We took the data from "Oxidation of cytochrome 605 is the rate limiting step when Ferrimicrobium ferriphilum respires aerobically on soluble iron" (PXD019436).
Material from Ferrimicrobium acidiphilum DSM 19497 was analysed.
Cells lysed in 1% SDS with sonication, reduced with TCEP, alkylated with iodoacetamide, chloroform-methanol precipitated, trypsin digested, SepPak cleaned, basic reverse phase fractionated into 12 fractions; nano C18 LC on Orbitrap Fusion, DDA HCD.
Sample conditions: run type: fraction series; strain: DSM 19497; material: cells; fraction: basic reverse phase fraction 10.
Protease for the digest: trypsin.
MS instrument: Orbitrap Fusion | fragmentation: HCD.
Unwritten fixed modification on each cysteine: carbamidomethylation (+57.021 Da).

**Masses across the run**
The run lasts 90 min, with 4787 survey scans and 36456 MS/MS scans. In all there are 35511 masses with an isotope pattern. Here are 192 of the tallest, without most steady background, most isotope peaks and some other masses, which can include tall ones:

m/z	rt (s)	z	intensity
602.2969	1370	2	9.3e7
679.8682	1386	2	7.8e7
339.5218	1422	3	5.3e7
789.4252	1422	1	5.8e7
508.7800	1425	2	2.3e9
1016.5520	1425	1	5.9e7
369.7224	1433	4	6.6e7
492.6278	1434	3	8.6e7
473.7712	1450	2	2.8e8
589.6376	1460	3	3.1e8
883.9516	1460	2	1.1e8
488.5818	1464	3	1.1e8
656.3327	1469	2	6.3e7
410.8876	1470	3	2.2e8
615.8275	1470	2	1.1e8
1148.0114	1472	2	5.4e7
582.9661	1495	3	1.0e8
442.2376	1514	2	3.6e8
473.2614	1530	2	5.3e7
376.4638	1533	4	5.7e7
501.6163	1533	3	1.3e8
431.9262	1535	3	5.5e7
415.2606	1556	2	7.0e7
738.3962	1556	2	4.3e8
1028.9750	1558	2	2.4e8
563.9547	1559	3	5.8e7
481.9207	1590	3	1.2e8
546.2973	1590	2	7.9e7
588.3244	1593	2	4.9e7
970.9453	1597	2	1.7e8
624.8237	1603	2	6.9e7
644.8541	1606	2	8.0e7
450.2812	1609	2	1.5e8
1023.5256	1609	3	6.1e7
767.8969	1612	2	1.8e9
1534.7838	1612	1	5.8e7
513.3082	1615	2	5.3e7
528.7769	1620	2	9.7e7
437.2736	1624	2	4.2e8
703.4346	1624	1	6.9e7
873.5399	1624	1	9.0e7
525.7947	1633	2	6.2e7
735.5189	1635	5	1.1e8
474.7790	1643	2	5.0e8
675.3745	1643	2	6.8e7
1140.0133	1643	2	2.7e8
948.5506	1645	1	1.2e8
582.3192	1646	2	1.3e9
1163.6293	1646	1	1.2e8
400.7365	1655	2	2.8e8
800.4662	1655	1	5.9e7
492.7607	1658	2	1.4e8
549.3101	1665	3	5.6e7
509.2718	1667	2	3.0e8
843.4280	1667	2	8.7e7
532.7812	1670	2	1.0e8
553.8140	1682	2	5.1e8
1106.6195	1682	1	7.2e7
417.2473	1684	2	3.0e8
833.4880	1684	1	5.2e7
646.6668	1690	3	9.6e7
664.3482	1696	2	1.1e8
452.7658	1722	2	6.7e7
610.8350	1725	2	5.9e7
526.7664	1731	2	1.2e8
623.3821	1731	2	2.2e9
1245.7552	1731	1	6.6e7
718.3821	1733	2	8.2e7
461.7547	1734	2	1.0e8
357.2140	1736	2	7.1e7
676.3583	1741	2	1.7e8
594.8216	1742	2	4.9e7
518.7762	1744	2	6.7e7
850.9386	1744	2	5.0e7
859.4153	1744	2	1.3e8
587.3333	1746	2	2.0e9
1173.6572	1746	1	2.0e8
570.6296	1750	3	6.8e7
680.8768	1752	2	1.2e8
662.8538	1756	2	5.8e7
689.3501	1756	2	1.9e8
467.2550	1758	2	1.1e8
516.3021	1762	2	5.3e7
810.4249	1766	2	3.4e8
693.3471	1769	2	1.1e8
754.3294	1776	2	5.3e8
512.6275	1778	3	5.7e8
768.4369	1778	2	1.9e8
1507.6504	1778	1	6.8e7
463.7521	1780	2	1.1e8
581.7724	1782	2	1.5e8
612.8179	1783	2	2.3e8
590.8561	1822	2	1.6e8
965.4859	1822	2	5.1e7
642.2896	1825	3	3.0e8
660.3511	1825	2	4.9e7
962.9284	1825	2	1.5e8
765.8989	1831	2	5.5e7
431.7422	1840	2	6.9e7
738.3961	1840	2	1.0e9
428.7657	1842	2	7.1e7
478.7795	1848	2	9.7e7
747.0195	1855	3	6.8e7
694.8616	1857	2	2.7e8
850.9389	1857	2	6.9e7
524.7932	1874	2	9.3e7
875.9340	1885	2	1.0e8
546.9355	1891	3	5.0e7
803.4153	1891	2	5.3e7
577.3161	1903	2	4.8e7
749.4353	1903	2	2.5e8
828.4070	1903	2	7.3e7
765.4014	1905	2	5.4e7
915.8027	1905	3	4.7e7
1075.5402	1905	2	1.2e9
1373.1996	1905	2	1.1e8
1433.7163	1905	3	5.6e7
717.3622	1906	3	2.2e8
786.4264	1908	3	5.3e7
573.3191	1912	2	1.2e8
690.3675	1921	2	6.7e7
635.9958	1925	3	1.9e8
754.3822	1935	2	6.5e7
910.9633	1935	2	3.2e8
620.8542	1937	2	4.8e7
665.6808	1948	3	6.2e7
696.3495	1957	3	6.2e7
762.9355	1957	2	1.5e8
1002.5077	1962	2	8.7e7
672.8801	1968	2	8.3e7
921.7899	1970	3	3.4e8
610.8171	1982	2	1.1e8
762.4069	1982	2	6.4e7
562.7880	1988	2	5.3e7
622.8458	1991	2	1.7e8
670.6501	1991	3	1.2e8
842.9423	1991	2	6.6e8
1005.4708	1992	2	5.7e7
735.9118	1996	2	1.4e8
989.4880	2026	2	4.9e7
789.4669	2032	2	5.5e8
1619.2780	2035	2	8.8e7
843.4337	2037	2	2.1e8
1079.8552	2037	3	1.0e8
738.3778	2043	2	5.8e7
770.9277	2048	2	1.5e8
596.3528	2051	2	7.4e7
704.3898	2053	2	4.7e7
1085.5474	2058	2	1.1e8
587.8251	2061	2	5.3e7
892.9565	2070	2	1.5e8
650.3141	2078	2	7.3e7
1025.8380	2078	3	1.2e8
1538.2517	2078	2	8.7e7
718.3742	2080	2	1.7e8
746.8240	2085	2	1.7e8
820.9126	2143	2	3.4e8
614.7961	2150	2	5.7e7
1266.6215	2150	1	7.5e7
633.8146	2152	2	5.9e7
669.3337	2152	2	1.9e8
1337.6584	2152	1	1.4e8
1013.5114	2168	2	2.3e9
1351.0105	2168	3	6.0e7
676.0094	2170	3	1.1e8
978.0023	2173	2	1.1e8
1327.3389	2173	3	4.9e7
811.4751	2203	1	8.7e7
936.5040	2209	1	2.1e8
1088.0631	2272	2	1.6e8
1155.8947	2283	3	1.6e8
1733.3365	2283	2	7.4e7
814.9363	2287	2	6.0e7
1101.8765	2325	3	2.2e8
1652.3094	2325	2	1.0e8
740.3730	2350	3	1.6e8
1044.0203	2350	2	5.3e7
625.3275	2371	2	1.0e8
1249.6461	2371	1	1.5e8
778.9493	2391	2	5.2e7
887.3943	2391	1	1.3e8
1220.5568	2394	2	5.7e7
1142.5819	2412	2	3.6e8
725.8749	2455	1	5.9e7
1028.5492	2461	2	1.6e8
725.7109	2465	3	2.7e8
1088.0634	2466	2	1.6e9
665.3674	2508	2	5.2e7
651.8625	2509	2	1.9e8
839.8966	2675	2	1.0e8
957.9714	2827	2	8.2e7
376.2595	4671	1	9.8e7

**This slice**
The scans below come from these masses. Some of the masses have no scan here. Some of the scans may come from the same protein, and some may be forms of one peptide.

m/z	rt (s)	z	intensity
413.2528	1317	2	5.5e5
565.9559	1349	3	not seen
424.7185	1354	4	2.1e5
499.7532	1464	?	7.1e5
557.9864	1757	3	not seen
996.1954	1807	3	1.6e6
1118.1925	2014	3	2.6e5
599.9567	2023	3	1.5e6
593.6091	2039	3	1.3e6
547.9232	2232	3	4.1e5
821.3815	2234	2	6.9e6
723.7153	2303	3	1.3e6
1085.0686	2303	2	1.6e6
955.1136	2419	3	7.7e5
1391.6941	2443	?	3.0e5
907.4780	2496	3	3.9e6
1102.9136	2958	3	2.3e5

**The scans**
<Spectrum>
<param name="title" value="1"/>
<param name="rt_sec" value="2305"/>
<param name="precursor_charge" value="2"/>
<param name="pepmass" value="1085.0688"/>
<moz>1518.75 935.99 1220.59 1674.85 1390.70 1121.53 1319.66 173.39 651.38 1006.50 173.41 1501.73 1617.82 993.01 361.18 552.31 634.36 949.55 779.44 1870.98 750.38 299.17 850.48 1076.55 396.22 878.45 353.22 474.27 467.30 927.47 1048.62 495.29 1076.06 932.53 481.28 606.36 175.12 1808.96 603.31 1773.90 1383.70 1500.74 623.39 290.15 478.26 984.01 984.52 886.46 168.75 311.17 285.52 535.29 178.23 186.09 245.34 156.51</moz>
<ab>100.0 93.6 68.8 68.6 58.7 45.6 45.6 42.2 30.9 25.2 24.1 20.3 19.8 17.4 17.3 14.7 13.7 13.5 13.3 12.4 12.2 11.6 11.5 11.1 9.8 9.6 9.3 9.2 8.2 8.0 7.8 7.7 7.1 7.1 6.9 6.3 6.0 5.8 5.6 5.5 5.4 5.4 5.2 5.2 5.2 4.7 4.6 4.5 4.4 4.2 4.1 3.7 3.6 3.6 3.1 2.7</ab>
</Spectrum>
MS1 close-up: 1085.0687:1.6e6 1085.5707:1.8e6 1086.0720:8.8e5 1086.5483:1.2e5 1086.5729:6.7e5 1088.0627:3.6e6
Plausible peptides:
* LANPVGVQAVVDQQFEIADR	0.99
Assignments: 1518.75 (y13) | 935.99 (y17 2+) | 1220.59 (y10) | 1674.85 (y15) | 1390.70 (y12) | 1121.53 (y9) | 1319.66 (y11) | 651.38 (b7) | 1006.50 (y8) | 1501.73 (y13-NH3) | 1617.82 (y14) | 993.01 (y18 2+) | 361.18 (y3) | 552.31 (b6) | 634.36 (b7-NH3) | 949.55 (b10) | 779.44 (b8) | 1870.98 (y17) | 750.38 (y6) | 299.17 (b3) | 850.48 (b9) | 1076.55 (p-NH3 2+) | 396.22 (b4) | 878.45 (y7) | 353.22 (internal PVGV) | 474.27 (y4) | 467.30 (a5) | 927.47 (y17-NH3 2+) | 1048.62 (b11) | 495.29 (b5) | 1076.06 (p-H2O 2+) | 932.53 (b10-NH3) | 481.28 (internal PVGVQ) | 175.12 (y1) | 1808.96 (b17) | 603.31 (y5) | 1773.90 (y16) | 1500.74 (y13-H2O) | 623.39 (a7) | 290.15 (y2) | 478.26 (b5-NH3) | 984.01 (y18-H2O 2+) | 311.17 (internal NPV) | 535.29 (b6-NH3)

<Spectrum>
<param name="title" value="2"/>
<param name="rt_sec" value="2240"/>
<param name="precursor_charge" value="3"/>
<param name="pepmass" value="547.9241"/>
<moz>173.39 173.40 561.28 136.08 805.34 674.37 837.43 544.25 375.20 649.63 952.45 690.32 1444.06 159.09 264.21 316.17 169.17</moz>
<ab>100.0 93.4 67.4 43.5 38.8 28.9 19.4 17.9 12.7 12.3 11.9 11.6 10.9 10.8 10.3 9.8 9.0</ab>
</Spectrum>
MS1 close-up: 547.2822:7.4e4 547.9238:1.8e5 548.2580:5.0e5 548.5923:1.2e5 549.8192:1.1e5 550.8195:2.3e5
Plausible peptides:
* FEGVDAADYLWNNK	0.90
Assignments: 561.28 (y4) | 136.08 (imm(Y)) | 805.34 (b8) | 674.37 (y5) | 837.43 (y6) | 544.25 (y4-NH3) | 375.20 (y3) | 952.45 (y7) | 690.32 (b7) | 159.09 (imm(W))

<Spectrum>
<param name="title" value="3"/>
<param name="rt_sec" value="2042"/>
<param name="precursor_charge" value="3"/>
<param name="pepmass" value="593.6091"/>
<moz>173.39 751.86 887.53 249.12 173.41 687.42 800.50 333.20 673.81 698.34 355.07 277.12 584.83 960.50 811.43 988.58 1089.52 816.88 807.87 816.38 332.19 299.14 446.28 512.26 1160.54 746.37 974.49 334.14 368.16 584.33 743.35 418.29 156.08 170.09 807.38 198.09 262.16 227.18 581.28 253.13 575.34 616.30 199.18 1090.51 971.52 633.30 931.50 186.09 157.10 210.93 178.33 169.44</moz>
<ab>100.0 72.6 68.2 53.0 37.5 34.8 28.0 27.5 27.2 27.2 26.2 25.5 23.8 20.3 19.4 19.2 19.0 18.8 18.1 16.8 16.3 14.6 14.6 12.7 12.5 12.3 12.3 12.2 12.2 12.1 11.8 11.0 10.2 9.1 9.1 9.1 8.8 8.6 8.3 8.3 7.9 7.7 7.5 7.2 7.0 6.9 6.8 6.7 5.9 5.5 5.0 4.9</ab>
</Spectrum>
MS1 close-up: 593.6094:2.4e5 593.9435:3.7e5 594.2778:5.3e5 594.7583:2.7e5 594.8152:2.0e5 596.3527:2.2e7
Relative to scan 2, the neutral mass is about 137.06 Da heavier. Shifted by that mass: scan 2's y3 to 512.26 (y4 here), y4 to 698.34 (y5 here), y5 to 811.43 (y6 here), y6 to 974.49 (y7 here), y7 to 1089.52 (y8 here).
Plausible peptides:
* FEGVDAADYLWNNKH	0.99
Assignments: 751.86 (y13 2+) | 249.12 (a2) | 673.81 (y11 2+) | 698.34 (y5) | 277.12 (b2) | 811.43 (y6) | 1089.52 (y8) | 816.88 (y14 2+ 13C) | 807.87 (y14-NH3 2+) | 816.38 (y14 2+) | 512.26 (y4) | 974.49 (y7) | 334.14 (b3) | 743.35 (y13-NH3 2+) | 156.08 (y1) | 807.38 (y14-H2O 2+) | 616.30 (y10 2+)

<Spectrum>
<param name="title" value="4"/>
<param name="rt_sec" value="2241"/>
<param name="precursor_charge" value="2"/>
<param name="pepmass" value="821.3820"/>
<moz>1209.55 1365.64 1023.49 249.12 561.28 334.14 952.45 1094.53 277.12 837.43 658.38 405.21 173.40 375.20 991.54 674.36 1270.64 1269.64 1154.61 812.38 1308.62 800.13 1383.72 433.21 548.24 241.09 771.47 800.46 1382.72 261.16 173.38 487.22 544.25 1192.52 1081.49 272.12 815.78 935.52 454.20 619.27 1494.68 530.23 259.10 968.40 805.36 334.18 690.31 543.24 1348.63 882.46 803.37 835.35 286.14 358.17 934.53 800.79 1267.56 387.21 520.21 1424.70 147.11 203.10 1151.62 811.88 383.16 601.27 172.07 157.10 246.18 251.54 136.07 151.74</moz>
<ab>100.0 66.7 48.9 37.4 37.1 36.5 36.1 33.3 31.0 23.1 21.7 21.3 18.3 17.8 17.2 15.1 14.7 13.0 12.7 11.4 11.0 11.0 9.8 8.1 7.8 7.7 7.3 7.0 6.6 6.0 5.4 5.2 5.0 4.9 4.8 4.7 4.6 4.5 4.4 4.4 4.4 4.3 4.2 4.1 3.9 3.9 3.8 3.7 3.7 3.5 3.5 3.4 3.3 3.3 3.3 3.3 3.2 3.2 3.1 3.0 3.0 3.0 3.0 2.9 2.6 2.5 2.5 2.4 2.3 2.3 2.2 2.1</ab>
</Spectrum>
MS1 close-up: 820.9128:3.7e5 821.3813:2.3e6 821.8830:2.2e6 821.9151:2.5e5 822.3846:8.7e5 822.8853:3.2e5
The same neutral mass as scan 2, in a different charge state and at about the same time. Recurring here: that scan's b7, y3, y4, y5, y6 and y7.
Plausible peptides:
* FEGVDAADYLWNNK	0.99
Assignments: 1209.55 (y10) | 1365.64 (y12) | 1023.49 (y8) | 249.12 (a2) | 561.28 (y4) | 334.14 (b3) | 952.45 (y7) | 1094.53 (y9) | 277.12 (b2) | 837.43 (y6) | 405.21 (a4) | 375.20 (y3) | 674.36 (y5) | 812.38 (p-H2O 2+) | 1308.62 (y11) | 433.21 (b4) | 548.24 (b5) | 261.16 (y2) | 544.25 (y4-NH3) | 1192.52 (y10-NH3) | 1081.49 (b10) | 272.12 (internal GVD) | 619.27 (b6) | 1494.68 (y13) | 530.23 (b5-H2O) | 259.10 (b2-H2O) | 968.40 (b9) | 690.31 (b7) | 1348.63 (y12-NH3) | 286.14 (internal EGV) | 358.17 (y3-NH3) | 1267.56 (b11) | 147.11 (y1) | 157.10 (internal GV) | 136.07 (imm(Y))

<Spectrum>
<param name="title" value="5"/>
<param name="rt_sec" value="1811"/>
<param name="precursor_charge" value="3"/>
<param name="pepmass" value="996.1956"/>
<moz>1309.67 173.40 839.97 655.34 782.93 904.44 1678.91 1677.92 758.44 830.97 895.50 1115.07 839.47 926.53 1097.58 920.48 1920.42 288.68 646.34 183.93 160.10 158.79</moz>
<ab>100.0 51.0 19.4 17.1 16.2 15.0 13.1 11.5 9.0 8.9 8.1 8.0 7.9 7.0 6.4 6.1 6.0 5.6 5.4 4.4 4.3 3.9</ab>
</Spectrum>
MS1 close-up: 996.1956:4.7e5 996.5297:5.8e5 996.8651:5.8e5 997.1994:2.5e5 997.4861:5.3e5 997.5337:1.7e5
Plausible peptides: unidentified

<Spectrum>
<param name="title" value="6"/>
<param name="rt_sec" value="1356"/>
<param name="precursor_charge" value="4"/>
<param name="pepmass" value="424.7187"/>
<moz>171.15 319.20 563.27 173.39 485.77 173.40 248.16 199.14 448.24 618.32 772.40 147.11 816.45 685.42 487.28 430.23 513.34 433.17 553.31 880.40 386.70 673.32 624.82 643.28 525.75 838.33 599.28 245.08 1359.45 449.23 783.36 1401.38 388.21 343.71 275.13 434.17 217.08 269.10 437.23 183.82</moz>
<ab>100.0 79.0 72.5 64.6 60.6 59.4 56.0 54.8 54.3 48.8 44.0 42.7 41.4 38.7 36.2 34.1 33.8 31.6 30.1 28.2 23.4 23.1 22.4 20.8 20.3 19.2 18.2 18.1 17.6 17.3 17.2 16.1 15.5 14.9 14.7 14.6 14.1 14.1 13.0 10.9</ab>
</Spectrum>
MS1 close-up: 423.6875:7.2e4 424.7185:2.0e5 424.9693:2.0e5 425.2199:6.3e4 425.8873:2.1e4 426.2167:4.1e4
Plausible peptides:
* VVVIHHMPGYDEATK	0.99
Assignments: 171.15 (a2) | 319.20 (y3) | 563.27 (y5) | 485.77 (b9 2+) | 248.16 (y2) | 199.14 (b2) | 448.24 (y4) | 147.11 (y1) | 816.45 (b7) | 685.42 (b6) | 487.28 (internal VIHH) | 430.23 (y4-H2O) | 433.17 (internal PGYD) | 880.40 (y8) | 624.82 (b11 2+) | 643.28 (y11 2+) | 245.08 (internal DE) | 783.36 (y7) | 388.21 (internal IHH) | 275.13 (internal HH) | 217.08 (internal DE-CO) | 269.10 (internal HM)

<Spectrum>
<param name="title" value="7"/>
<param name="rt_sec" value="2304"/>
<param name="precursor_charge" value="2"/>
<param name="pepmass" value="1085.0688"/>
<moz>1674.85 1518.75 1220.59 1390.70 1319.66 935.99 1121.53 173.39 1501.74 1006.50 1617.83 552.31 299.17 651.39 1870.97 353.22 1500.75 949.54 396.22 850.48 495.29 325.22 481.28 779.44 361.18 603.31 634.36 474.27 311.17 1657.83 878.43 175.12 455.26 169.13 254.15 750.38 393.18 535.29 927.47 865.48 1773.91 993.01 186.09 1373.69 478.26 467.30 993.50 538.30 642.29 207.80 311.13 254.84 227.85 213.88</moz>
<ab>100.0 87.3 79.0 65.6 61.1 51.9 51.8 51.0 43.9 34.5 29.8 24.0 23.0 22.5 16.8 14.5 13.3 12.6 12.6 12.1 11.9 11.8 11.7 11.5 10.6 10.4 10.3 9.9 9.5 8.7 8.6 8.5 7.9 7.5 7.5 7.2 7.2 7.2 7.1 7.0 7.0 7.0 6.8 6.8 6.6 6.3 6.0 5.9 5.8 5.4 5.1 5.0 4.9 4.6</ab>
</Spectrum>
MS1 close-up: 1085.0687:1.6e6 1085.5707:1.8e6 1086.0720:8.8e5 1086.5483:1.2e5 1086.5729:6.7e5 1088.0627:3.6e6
Same precursor as scan 1 and at about the same time. Shared peaks include that scan's y12, y13, y14, y15, y16, y17, y17 2+ and y18 2+.
Plausible peptides:
* LANPVGVQAVVDQQFEIADR	0.99
Assignments: 1674.85 (y15) | 1518.75 (y13) | 1220.59 (y10) | 1390.70 (y12) | 1319.66 (y11) | 935.99 (y17 2+) | 1121.53 (y9) | 1501.74 (y13-NH3) | 1006.50 (y8) | 1617.83 (y14) | 552.31 (b6) | 299.17 (b3) | 651.39 (b7) | 1870.97 (y17) | 353.22 (internal PVGV) | 1500.75 (y13-H2O) | 949.54 (b10) | 396.22 (b4) | 850.48 (b9) | 495.29 (b5) | 481.28 (internal PVGVQ) | 779.44 (b8) | 361.18 (y3) | 603.31 (y5) | 634.36 (b7-NH3) | 474.27 (y4) | 311.17 (internal NPV) | 1657.83 (y15-NH3) | 878.43 (y7) | 175.12 (y1) | 254.15 (internal PVG) | 750.38 (y6) | 535.29 (b6-NH3) | 927.47 (y17-NH3 2+) | 1773.91 (y16) | 993.01 (y18 2+) | 186.09 (internal AN) | 478.26 (b5-NH3) | 467.30 (a5)

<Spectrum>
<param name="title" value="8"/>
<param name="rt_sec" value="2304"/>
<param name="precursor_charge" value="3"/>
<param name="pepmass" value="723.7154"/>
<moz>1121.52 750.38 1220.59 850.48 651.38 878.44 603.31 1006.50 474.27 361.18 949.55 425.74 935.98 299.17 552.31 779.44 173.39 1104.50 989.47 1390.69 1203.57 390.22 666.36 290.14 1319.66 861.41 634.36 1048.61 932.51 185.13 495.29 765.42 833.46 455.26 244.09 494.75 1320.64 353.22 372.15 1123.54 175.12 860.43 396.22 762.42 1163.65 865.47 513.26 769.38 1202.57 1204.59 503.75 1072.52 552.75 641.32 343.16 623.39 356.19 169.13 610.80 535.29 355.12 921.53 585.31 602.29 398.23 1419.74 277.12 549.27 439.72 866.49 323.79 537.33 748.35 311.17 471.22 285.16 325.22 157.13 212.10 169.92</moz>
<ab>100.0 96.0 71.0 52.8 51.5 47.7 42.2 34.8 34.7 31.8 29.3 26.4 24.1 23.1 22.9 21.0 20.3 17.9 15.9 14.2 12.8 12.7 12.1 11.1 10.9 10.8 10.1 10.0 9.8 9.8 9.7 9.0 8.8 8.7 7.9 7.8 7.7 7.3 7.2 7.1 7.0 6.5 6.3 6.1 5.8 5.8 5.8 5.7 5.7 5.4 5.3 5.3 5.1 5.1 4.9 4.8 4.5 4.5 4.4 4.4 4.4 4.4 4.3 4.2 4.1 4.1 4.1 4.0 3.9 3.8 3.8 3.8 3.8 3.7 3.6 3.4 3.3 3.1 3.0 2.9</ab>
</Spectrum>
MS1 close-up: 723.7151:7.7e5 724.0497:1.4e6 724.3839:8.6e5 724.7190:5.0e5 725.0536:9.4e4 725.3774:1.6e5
Same neutral mass as scan 1, at another charge and at about the same time. Shared peaks include scan 1's y6, y7, y8, y9, y10, y11, y12 and y17 2+.
Plausible peptides:
* LANPVGVQAVVDQQFEIADR	0.99
Assignments: 1121.52 (y9) | 750.38 (y6) | 1220.59 (y10) | 850.48 (b9) | 651.38 (b7) | 878.44 (y7) | 603.31 (y5) | 1006.50 (y8) | 474.27 (y4) | 361.18 (y3) | 949.55 (b10) | 935.98 (y17 2+) | 299.17 (b3) | 552.31 (b6) | 779.44 (b8) | 1104.50 (y9-NH3) | 989.47 (y8-NH3) | 1390.69 (y12) | 1203.57 (y10-NH3) | 290.14 (y2) | 1319.66 (y11) | 861.41 (y7-NH3) | 634.36 (b7-NH3) | 1048.61 (b11) | 932.51 (b10-NH3) | 185.13 (b2) | 495.29 (b5) | 244.09 (internal DQ) | 494.75 (y8-H2O 2+) | 353.22 (internal PVGV) | 372.15 (internal DQQ) | 175.12 (y1) | 860.43 (y7-H2O) | 396.22 (b4) | 503.75 (y8 2+) | 552.75 (y9-NH3 2+) | 343.16 (internal VDQ) | 610.80 (y10 2+) | 535.29 (b6-NH3) | 602.29 (y10-NH3 2+) | 277.12 (internal FE) | 439.72 (y7 2+) | 311.17 (internal NPV) | 471.22 (internal VDQQ) | 285.16 (internal GVQ) | 157.13 (a2) | 212.10 (internal NP)

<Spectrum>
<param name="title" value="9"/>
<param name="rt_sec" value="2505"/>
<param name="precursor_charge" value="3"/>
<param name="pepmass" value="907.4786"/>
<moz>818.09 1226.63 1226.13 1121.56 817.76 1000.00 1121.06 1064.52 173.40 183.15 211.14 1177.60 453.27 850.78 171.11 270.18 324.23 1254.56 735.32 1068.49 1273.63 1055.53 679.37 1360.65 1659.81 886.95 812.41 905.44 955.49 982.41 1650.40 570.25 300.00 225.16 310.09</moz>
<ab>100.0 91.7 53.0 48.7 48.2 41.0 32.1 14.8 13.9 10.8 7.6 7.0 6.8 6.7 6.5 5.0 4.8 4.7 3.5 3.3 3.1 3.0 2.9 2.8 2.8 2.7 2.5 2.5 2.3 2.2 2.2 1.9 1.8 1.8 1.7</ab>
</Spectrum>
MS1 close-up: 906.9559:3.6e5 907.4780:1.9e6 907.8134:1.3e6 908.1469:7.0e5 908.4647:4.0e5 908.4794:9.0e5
Plausible peptides:
* GLVPILEPEIDIASPDKQAAEDMLR	0.90
Assignments: 818.09 (y22 3+ 13C) | 1226.63 (y22 2+ 13C) | 1226.13 (y22 2+) | 1121.56 (y20 2+ 13C) | 817.76 (y22 3+) | 1000.00 (y18 2+) | 1121.06 (y20 2+) | 1064.52 (y19 2+) | 1177.60 (y21 2+) | 453.27 (internal PILE) | 850.78 (y23 3+) | 171.11 (b2) | 270.18 (b3) | 324.23 (internal PIL) | 1273.63 (y11) | 679.37 (internal PILEPE) | 1360.65 (y12) | 1659.81 (y15) | 886.95 (y16 2+)

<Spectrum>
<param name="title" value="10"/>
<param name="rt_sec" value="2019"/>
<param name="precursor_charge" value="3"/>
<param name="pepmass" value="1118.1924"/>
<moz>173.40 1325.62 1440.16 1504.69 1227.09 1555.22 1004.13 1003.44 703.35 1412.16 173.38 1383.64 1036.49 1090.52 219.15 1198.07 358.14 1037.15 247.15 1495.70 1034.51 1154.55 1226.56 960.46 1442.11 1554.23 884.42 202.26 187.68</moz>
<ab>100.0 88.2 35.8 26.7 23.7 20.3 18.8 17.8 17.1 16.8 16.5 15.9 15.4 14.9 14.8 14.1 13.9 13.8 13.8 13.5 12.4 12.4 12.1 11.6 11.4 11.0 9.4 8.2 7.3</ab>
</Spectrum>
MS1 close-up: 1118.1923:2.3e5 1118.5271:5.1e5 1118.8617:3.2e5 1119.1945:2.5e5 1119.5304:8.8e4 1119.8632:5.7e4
Plausible peptides:
* FVVQGGDPTGSGAGGPGYQFRDELPNPGEYQR	0.90
Assignments: 1325.62 (y25 2+) | 1440.16 (y28 2+) | 703.35 (b7) | 1090.52 (y19 2+) | 219.15 (a2) | 1198.07 (y22 2+) | 358.14 (internal QGGD) | 247.15 (b2) | 1154.55 (y21 2+) | 1226.56 (y23 2+) | 960.46 (y8) | 884.42 (b9-NH3)

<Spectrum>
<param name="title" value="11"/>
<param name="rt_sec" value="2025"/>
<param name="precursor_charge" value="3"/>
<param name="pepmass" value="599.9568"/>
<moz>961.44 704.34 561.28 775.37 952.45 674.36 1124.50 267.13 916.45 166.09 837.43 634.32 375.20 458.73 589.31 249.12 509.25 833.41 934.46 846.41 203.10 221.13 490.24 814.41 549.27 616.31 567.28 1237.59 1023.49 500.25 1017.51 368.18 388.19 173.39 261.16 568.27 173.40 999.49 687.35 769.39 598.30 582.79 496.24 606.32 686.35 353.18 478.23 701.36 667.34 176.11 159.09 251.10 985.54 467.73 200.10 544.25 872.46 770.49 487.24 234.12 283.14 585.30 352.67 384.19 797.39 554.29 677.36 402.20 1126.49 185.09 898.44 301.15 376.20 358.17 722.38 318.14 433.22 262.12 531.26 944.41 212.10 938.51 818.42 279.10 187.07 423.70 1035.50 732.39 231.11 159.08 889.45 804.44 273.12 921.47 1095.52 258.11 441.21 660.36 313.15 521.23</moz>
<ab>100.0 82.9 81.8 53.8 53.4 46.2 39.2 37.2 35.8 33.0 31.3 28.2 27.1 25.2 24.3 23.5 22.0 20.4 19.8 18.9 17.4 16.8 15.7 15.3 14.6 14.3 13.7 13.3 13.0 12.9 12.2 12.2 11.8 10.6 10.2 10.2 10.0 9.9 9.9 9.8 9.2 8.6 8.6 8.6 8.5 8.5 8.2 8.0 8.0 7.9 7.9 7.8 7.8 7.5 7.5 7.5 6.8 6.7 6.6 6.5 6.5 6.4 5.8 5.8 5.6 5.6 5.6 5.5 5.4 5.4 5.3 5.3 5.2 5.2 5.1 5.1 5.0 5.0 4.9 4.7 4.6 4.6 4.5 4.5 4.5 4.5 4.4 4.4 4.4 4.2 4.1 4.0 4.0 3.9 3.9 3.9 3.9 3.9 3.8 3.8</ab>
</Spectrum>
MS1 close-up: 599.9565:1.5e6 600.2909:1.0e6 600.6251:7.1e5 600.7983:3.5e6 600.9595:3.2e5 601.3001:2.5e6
Against scan 2, this peptide measures about 156.10 Da heavier. Recurring here: scan 2's y3, y4, y5, y6 and y7. Shifted by that mass: that scan's b7 to 846.41 (b8 here), b8 to 961.44 (b9 here).
Plausible peptides:
* RFEGVDAADYLWNNK	0.99
Assignments: 961.44 (b9) | 704.34 (b6) | 561.28 (y4) | 775.37 (b7) | 952.45 (y7) | 674.36 (y5) | 1124.50 (b10) | 837.43 (y6) | 375.20 (y3) | 589.31 (b5) | 846.41 (b8) | 490.24 (b4) | 1237.59 (b11) | 1023.49 (y8) | 388.19 (b7 2+) | 261.16 (y2) | 159.09 (imm(W)) | 251.10 (internal DY-CO) | 544.25 (y4-NH3) | 352.67 (b6 2+) | 358.17 (y3-NH3) | 433.22 (b3) | 944.41 (b9-NH3) | 279.10 (internal DY) | 187.07 (internal EG) | 159.08 (internal EG-CO) | 258.11 (internal DAA)

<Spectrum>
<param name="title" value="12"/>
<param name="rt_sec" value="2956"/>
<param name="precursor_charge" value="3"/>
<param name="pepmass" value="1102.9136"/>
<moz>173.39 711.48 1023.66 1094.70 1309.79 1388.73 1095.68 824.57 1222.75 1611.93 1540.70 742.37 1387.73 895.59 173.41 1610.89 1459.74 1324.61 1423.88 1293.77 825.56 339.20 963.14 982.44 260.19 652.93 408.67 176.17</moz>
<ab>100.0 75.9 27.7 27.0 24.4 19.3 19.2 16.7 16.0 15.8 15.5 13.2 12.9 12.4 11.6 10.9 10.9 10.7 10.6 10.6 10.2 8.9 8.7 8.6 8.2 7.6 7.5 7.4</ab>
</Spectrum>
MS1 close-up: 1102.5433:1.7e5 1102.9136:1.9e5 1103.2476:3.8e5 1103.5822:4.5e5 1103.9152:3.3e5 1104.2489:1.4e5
Plausible peptides:
* AMTTFSSQQVLM[Oxidation]QAGVGMLSQAQALPQLILK	0.50
* AMTTFSSQQVLMQAGVGM[Oxidation]LSQAQALPQLILK	0.30
* AM[Oxidation]TTFSSQQVLMQAGVGMLSQAQALPQLILK	0.05
Too few site-determining ions to place the modification firmly.
Assignments (first sequence): 711.48 (y6) | 1023.66 (y9) | 1094.70 (y10) | 1309.79 (y12) | 824.57 (y7) | 1222.75 (y11) | 1540.70 (b14) | 895.59 (y8) | 1324.61 (b12-NH3) | 339.20 (internal LPQ) | 982.44 (b9) | 260.19 (y2)

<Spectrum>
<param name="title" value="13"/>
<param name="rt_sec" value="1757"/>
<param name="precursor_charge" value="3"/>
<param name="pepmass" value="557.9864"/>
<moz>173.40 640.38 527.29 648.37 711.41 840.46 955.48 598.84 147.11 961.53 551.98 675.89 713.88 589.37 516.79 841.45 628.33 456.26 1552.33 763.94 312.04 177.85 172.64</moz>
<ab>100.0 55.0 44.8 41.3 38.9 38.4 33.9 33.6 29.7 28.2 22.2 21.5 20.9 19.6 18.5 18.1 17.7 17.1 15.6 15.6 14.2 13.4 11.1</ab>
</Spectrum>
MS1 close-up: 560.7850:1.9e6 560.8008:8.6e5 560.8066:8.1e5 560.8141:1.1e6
Plausible peptides:
* ARLDALAEDKLVMVK	0.99
Assignments: 640.38 (b6) | 527.29 (b5) | 648.37 (b12 2+) | 711.41 (b7) | 840.46 (b8) | 955.48 (b9) | 598.84 (b11 2+) | 147.11 (y1) | 961.53 (y8) | 551.98 (p-H2O 3+) | 713.88 (b13 2+) | 589.37 (y5) | 516.79 (y9 2+) | 456.26 (b4)

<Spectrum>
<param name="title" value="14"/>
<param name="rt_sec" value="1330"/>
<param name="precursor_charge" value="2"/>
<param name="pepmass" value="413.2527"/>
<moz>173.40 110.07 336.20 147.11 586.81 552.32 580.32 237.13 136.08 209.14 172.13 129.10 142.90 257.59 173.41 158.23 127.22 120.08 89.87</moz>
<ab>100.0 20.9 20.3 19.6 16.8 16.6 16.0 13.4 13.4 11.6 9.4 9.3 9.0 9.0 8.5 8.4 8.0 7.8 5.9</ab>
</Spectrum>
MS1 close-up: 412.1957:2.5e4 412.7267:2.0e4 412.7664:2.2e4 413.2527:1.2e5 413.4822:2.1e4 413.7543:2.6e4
Plausible peptides:
* HVVPFVK	0.60
* another sequence or form	0.40
Assignments: 110.07 (imm(H)) | 336.20 (b3) | 147.11 (y1) | 580.32 (b5) | 237.13 (b2) | 209.14 (a2) | 129.10 (y1-H2O) | 120.08 (imm(F))

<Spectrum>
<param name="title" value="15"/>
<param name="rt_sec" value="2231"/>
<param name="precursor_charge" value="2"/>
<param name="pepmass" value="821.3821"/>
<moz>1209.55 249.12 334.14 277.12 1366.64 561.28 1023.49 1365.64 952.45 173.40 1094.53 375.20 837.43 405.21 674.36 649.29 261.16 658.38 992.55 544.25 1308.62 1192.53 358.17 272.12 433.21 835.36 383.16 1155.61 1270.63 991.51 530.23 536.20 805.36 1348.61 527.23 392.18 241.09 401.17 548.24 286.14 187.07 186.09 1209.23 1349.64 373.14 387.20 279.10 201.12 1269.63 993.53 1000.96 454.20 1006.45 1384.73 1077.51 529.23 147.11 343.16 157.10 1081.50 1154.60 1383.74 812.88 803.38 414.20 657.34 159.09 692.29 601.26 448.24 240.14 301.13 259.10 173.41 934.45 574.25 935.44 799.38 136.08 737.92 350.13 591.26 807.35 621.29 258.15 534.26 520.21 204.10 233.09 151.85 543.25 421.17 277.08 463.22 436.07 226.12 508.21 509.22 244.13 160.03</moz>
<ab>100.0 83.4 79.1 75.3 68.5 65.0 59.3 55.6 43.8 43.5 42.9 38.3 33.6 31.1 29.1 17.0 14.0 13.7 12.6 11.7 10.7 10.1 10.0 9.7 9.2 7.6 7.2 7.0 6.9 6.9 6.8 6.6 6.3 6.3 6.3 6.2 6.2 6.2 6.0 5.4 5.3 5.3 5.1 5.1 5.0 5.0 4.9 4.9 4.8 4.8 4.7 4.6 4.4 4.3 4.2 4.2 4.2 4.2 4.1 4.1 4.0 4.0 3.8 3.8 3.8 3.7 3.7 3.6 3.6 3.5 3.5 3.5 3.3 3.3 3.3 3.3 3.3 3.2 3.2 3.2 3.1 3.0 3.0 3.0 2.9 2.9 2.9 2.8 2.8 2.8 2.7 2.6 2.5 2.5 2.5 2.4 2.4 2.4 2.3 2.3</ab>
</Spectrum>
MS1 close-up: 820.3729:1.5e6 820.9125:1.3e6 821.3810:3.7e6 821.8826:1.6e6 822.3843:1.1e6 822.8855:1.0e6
The same precursor as scan 4 and at about the same time. Recurring here: that scan's y5, y6, y7, y8, y9, y10, y11 and y12.
Plausible peptides:
* FEGVDAADYLWNNK	0.99
Assignments: 1209.55 (y10) | 249.12 (a2) | 334.14 (b3) | 277.12 (b2) | 1366.64 (y12 13C) | 561.28 (y4) | 1023.49 (y8) | 1365.64 (y12) | 952.45 (y7) | 1094.53 (y9) | 375.20 (y3) | 837.43 (y6) | 405.21 (a4) | 674.36 (y5) | 261.16 (y2) | 544.25 (y4-NH3) | 1308.62 (y11) | 1192.53 (y10-NH3) | 358.17 (y3-NH3) | 272.12 (internal GVD) | 433.21 (b4) | 530.23 (b5-H2O) | 1348.61 (y12-NH3) | 392.18 (internal DYL) | 401.17 (internal EGVD) | 548.24 (b5) | 286.14 (internal EGV) | 187.07 (internal EG) | 373.14 (internal DAAD) | 279.10 (internal DY) | 1006.45 (y8-NH3) | 1077.51 (y9-NH3) | 147.11 (y1) | 343.16 (internal GVDA) | 157.10 (internal GV) | 657.34 (y5-NH3) | 159.09 (imm(W)) | 601.26 (b6-H2O) | 301.13 (internal WN) | 934.45 (y7-H2O) | 136.08 (imm(Y)) | 350.13 (internal ADY) | 421.17 (internal AADY) | 244.13 (y2-NH3)
Apparently also in the isolation window: NGSLDYGYLPLSDVK, 2+, precursor 820.91. Ions: 259.10 (b3) | 448.24 (y4) | 658.38 (y6) | 1269.63 (y11)

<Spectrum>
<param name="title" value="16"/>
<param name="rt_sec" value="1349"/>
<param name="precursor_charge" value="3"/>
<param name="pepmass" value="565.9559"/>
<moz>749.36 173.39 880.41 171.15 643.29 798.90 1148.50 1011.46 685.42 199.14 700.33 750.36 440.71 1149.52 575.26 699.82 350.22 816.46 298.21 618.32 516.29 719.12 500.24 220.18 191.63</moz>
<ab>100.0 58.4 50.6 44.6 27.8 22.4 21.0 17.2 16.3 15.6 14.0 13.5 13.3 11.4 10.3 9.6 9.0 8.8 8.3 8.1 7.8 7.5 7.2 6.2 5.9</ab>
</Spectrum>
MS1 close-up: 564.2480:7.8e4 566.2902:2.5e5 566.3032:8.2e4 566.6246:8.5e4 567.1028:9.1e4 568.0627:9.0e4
The same neutral mass as scan 6, at another charge and at about the same time. The peaks in common include that scan's b2, b6, b7, y8 and y11 2+.
Plausible peptides:
* VVVIHHMPGYDEATK	0.99
Assignments: 749.36 (y13 2+) | 880.41 (y8) | 171.15 (a2) | 643.29 (y11 2+) | 798.90 (y14 2+) | 1148.50 (y10) | 1011.46 (y9) | 685.42 (b6) | 199.14 (b2) | 440.71 (y8 2+) | 699.82 (y12 2+) | 350.22 (internal VIH) | 816.46 (b7) | 298.21 (b3)

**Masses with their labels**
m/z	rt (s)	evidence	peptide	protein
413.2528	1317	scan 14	HVVPFVK (uncertain)	fda1, if the peptide is right
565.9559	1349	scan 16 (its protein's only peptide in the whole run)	VVVIHHMPGYDEATK	clcD2 (rests on one peptide)
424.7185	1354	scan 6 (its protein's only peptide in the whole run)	VVVIHHMPGYDEATK	clcD2 (rests on one peptide)
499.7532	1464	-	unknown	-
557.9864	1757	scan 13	ARLDALAEDKLVMVK	fda1
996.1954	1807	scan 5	unknown	-
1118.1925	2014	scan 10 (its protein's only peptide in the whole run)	FVVQGGDPTGSGAGGPGYQFRDELPNPGEYQR	ppiB (rests on one peptide)
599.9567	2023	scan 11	RFEGVDAADYLWNNK	fda1
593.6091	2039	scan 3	FEGVDAADYLWNNKH	fda1
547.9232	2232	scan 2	FEGVDAADYLWNNK	fda1
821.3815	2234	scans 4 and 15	FEGVDAADYLWNNK	fda1
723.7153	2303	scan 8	LANPVGVQAVVDQQFEIADR	fda1
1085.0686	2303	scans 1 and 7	LANPVGVQAVVDQQFEIADR	fda1
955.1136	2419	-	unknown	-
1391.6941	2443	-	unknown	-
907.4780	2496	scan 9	GLVPILEPEIDIASPDKQAAEDMLR	fda1
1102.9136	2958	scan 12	AMTTFSSQQVLM[Oxidation]QAGVGMLSQAQALPQLILK (site uncertain)	hag

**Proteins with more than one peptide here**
- Scans 1, 2, 3, 4, 7, 8, 9, 11, 13 and 15: 6 peptides of fructose-bisphosphate aldolase (fda1, A0A0D8FXD3). These scans cover residues 81-96, 146-165, 170-194 and 199-213 of its 295 residues. Scan 14 may belong here too.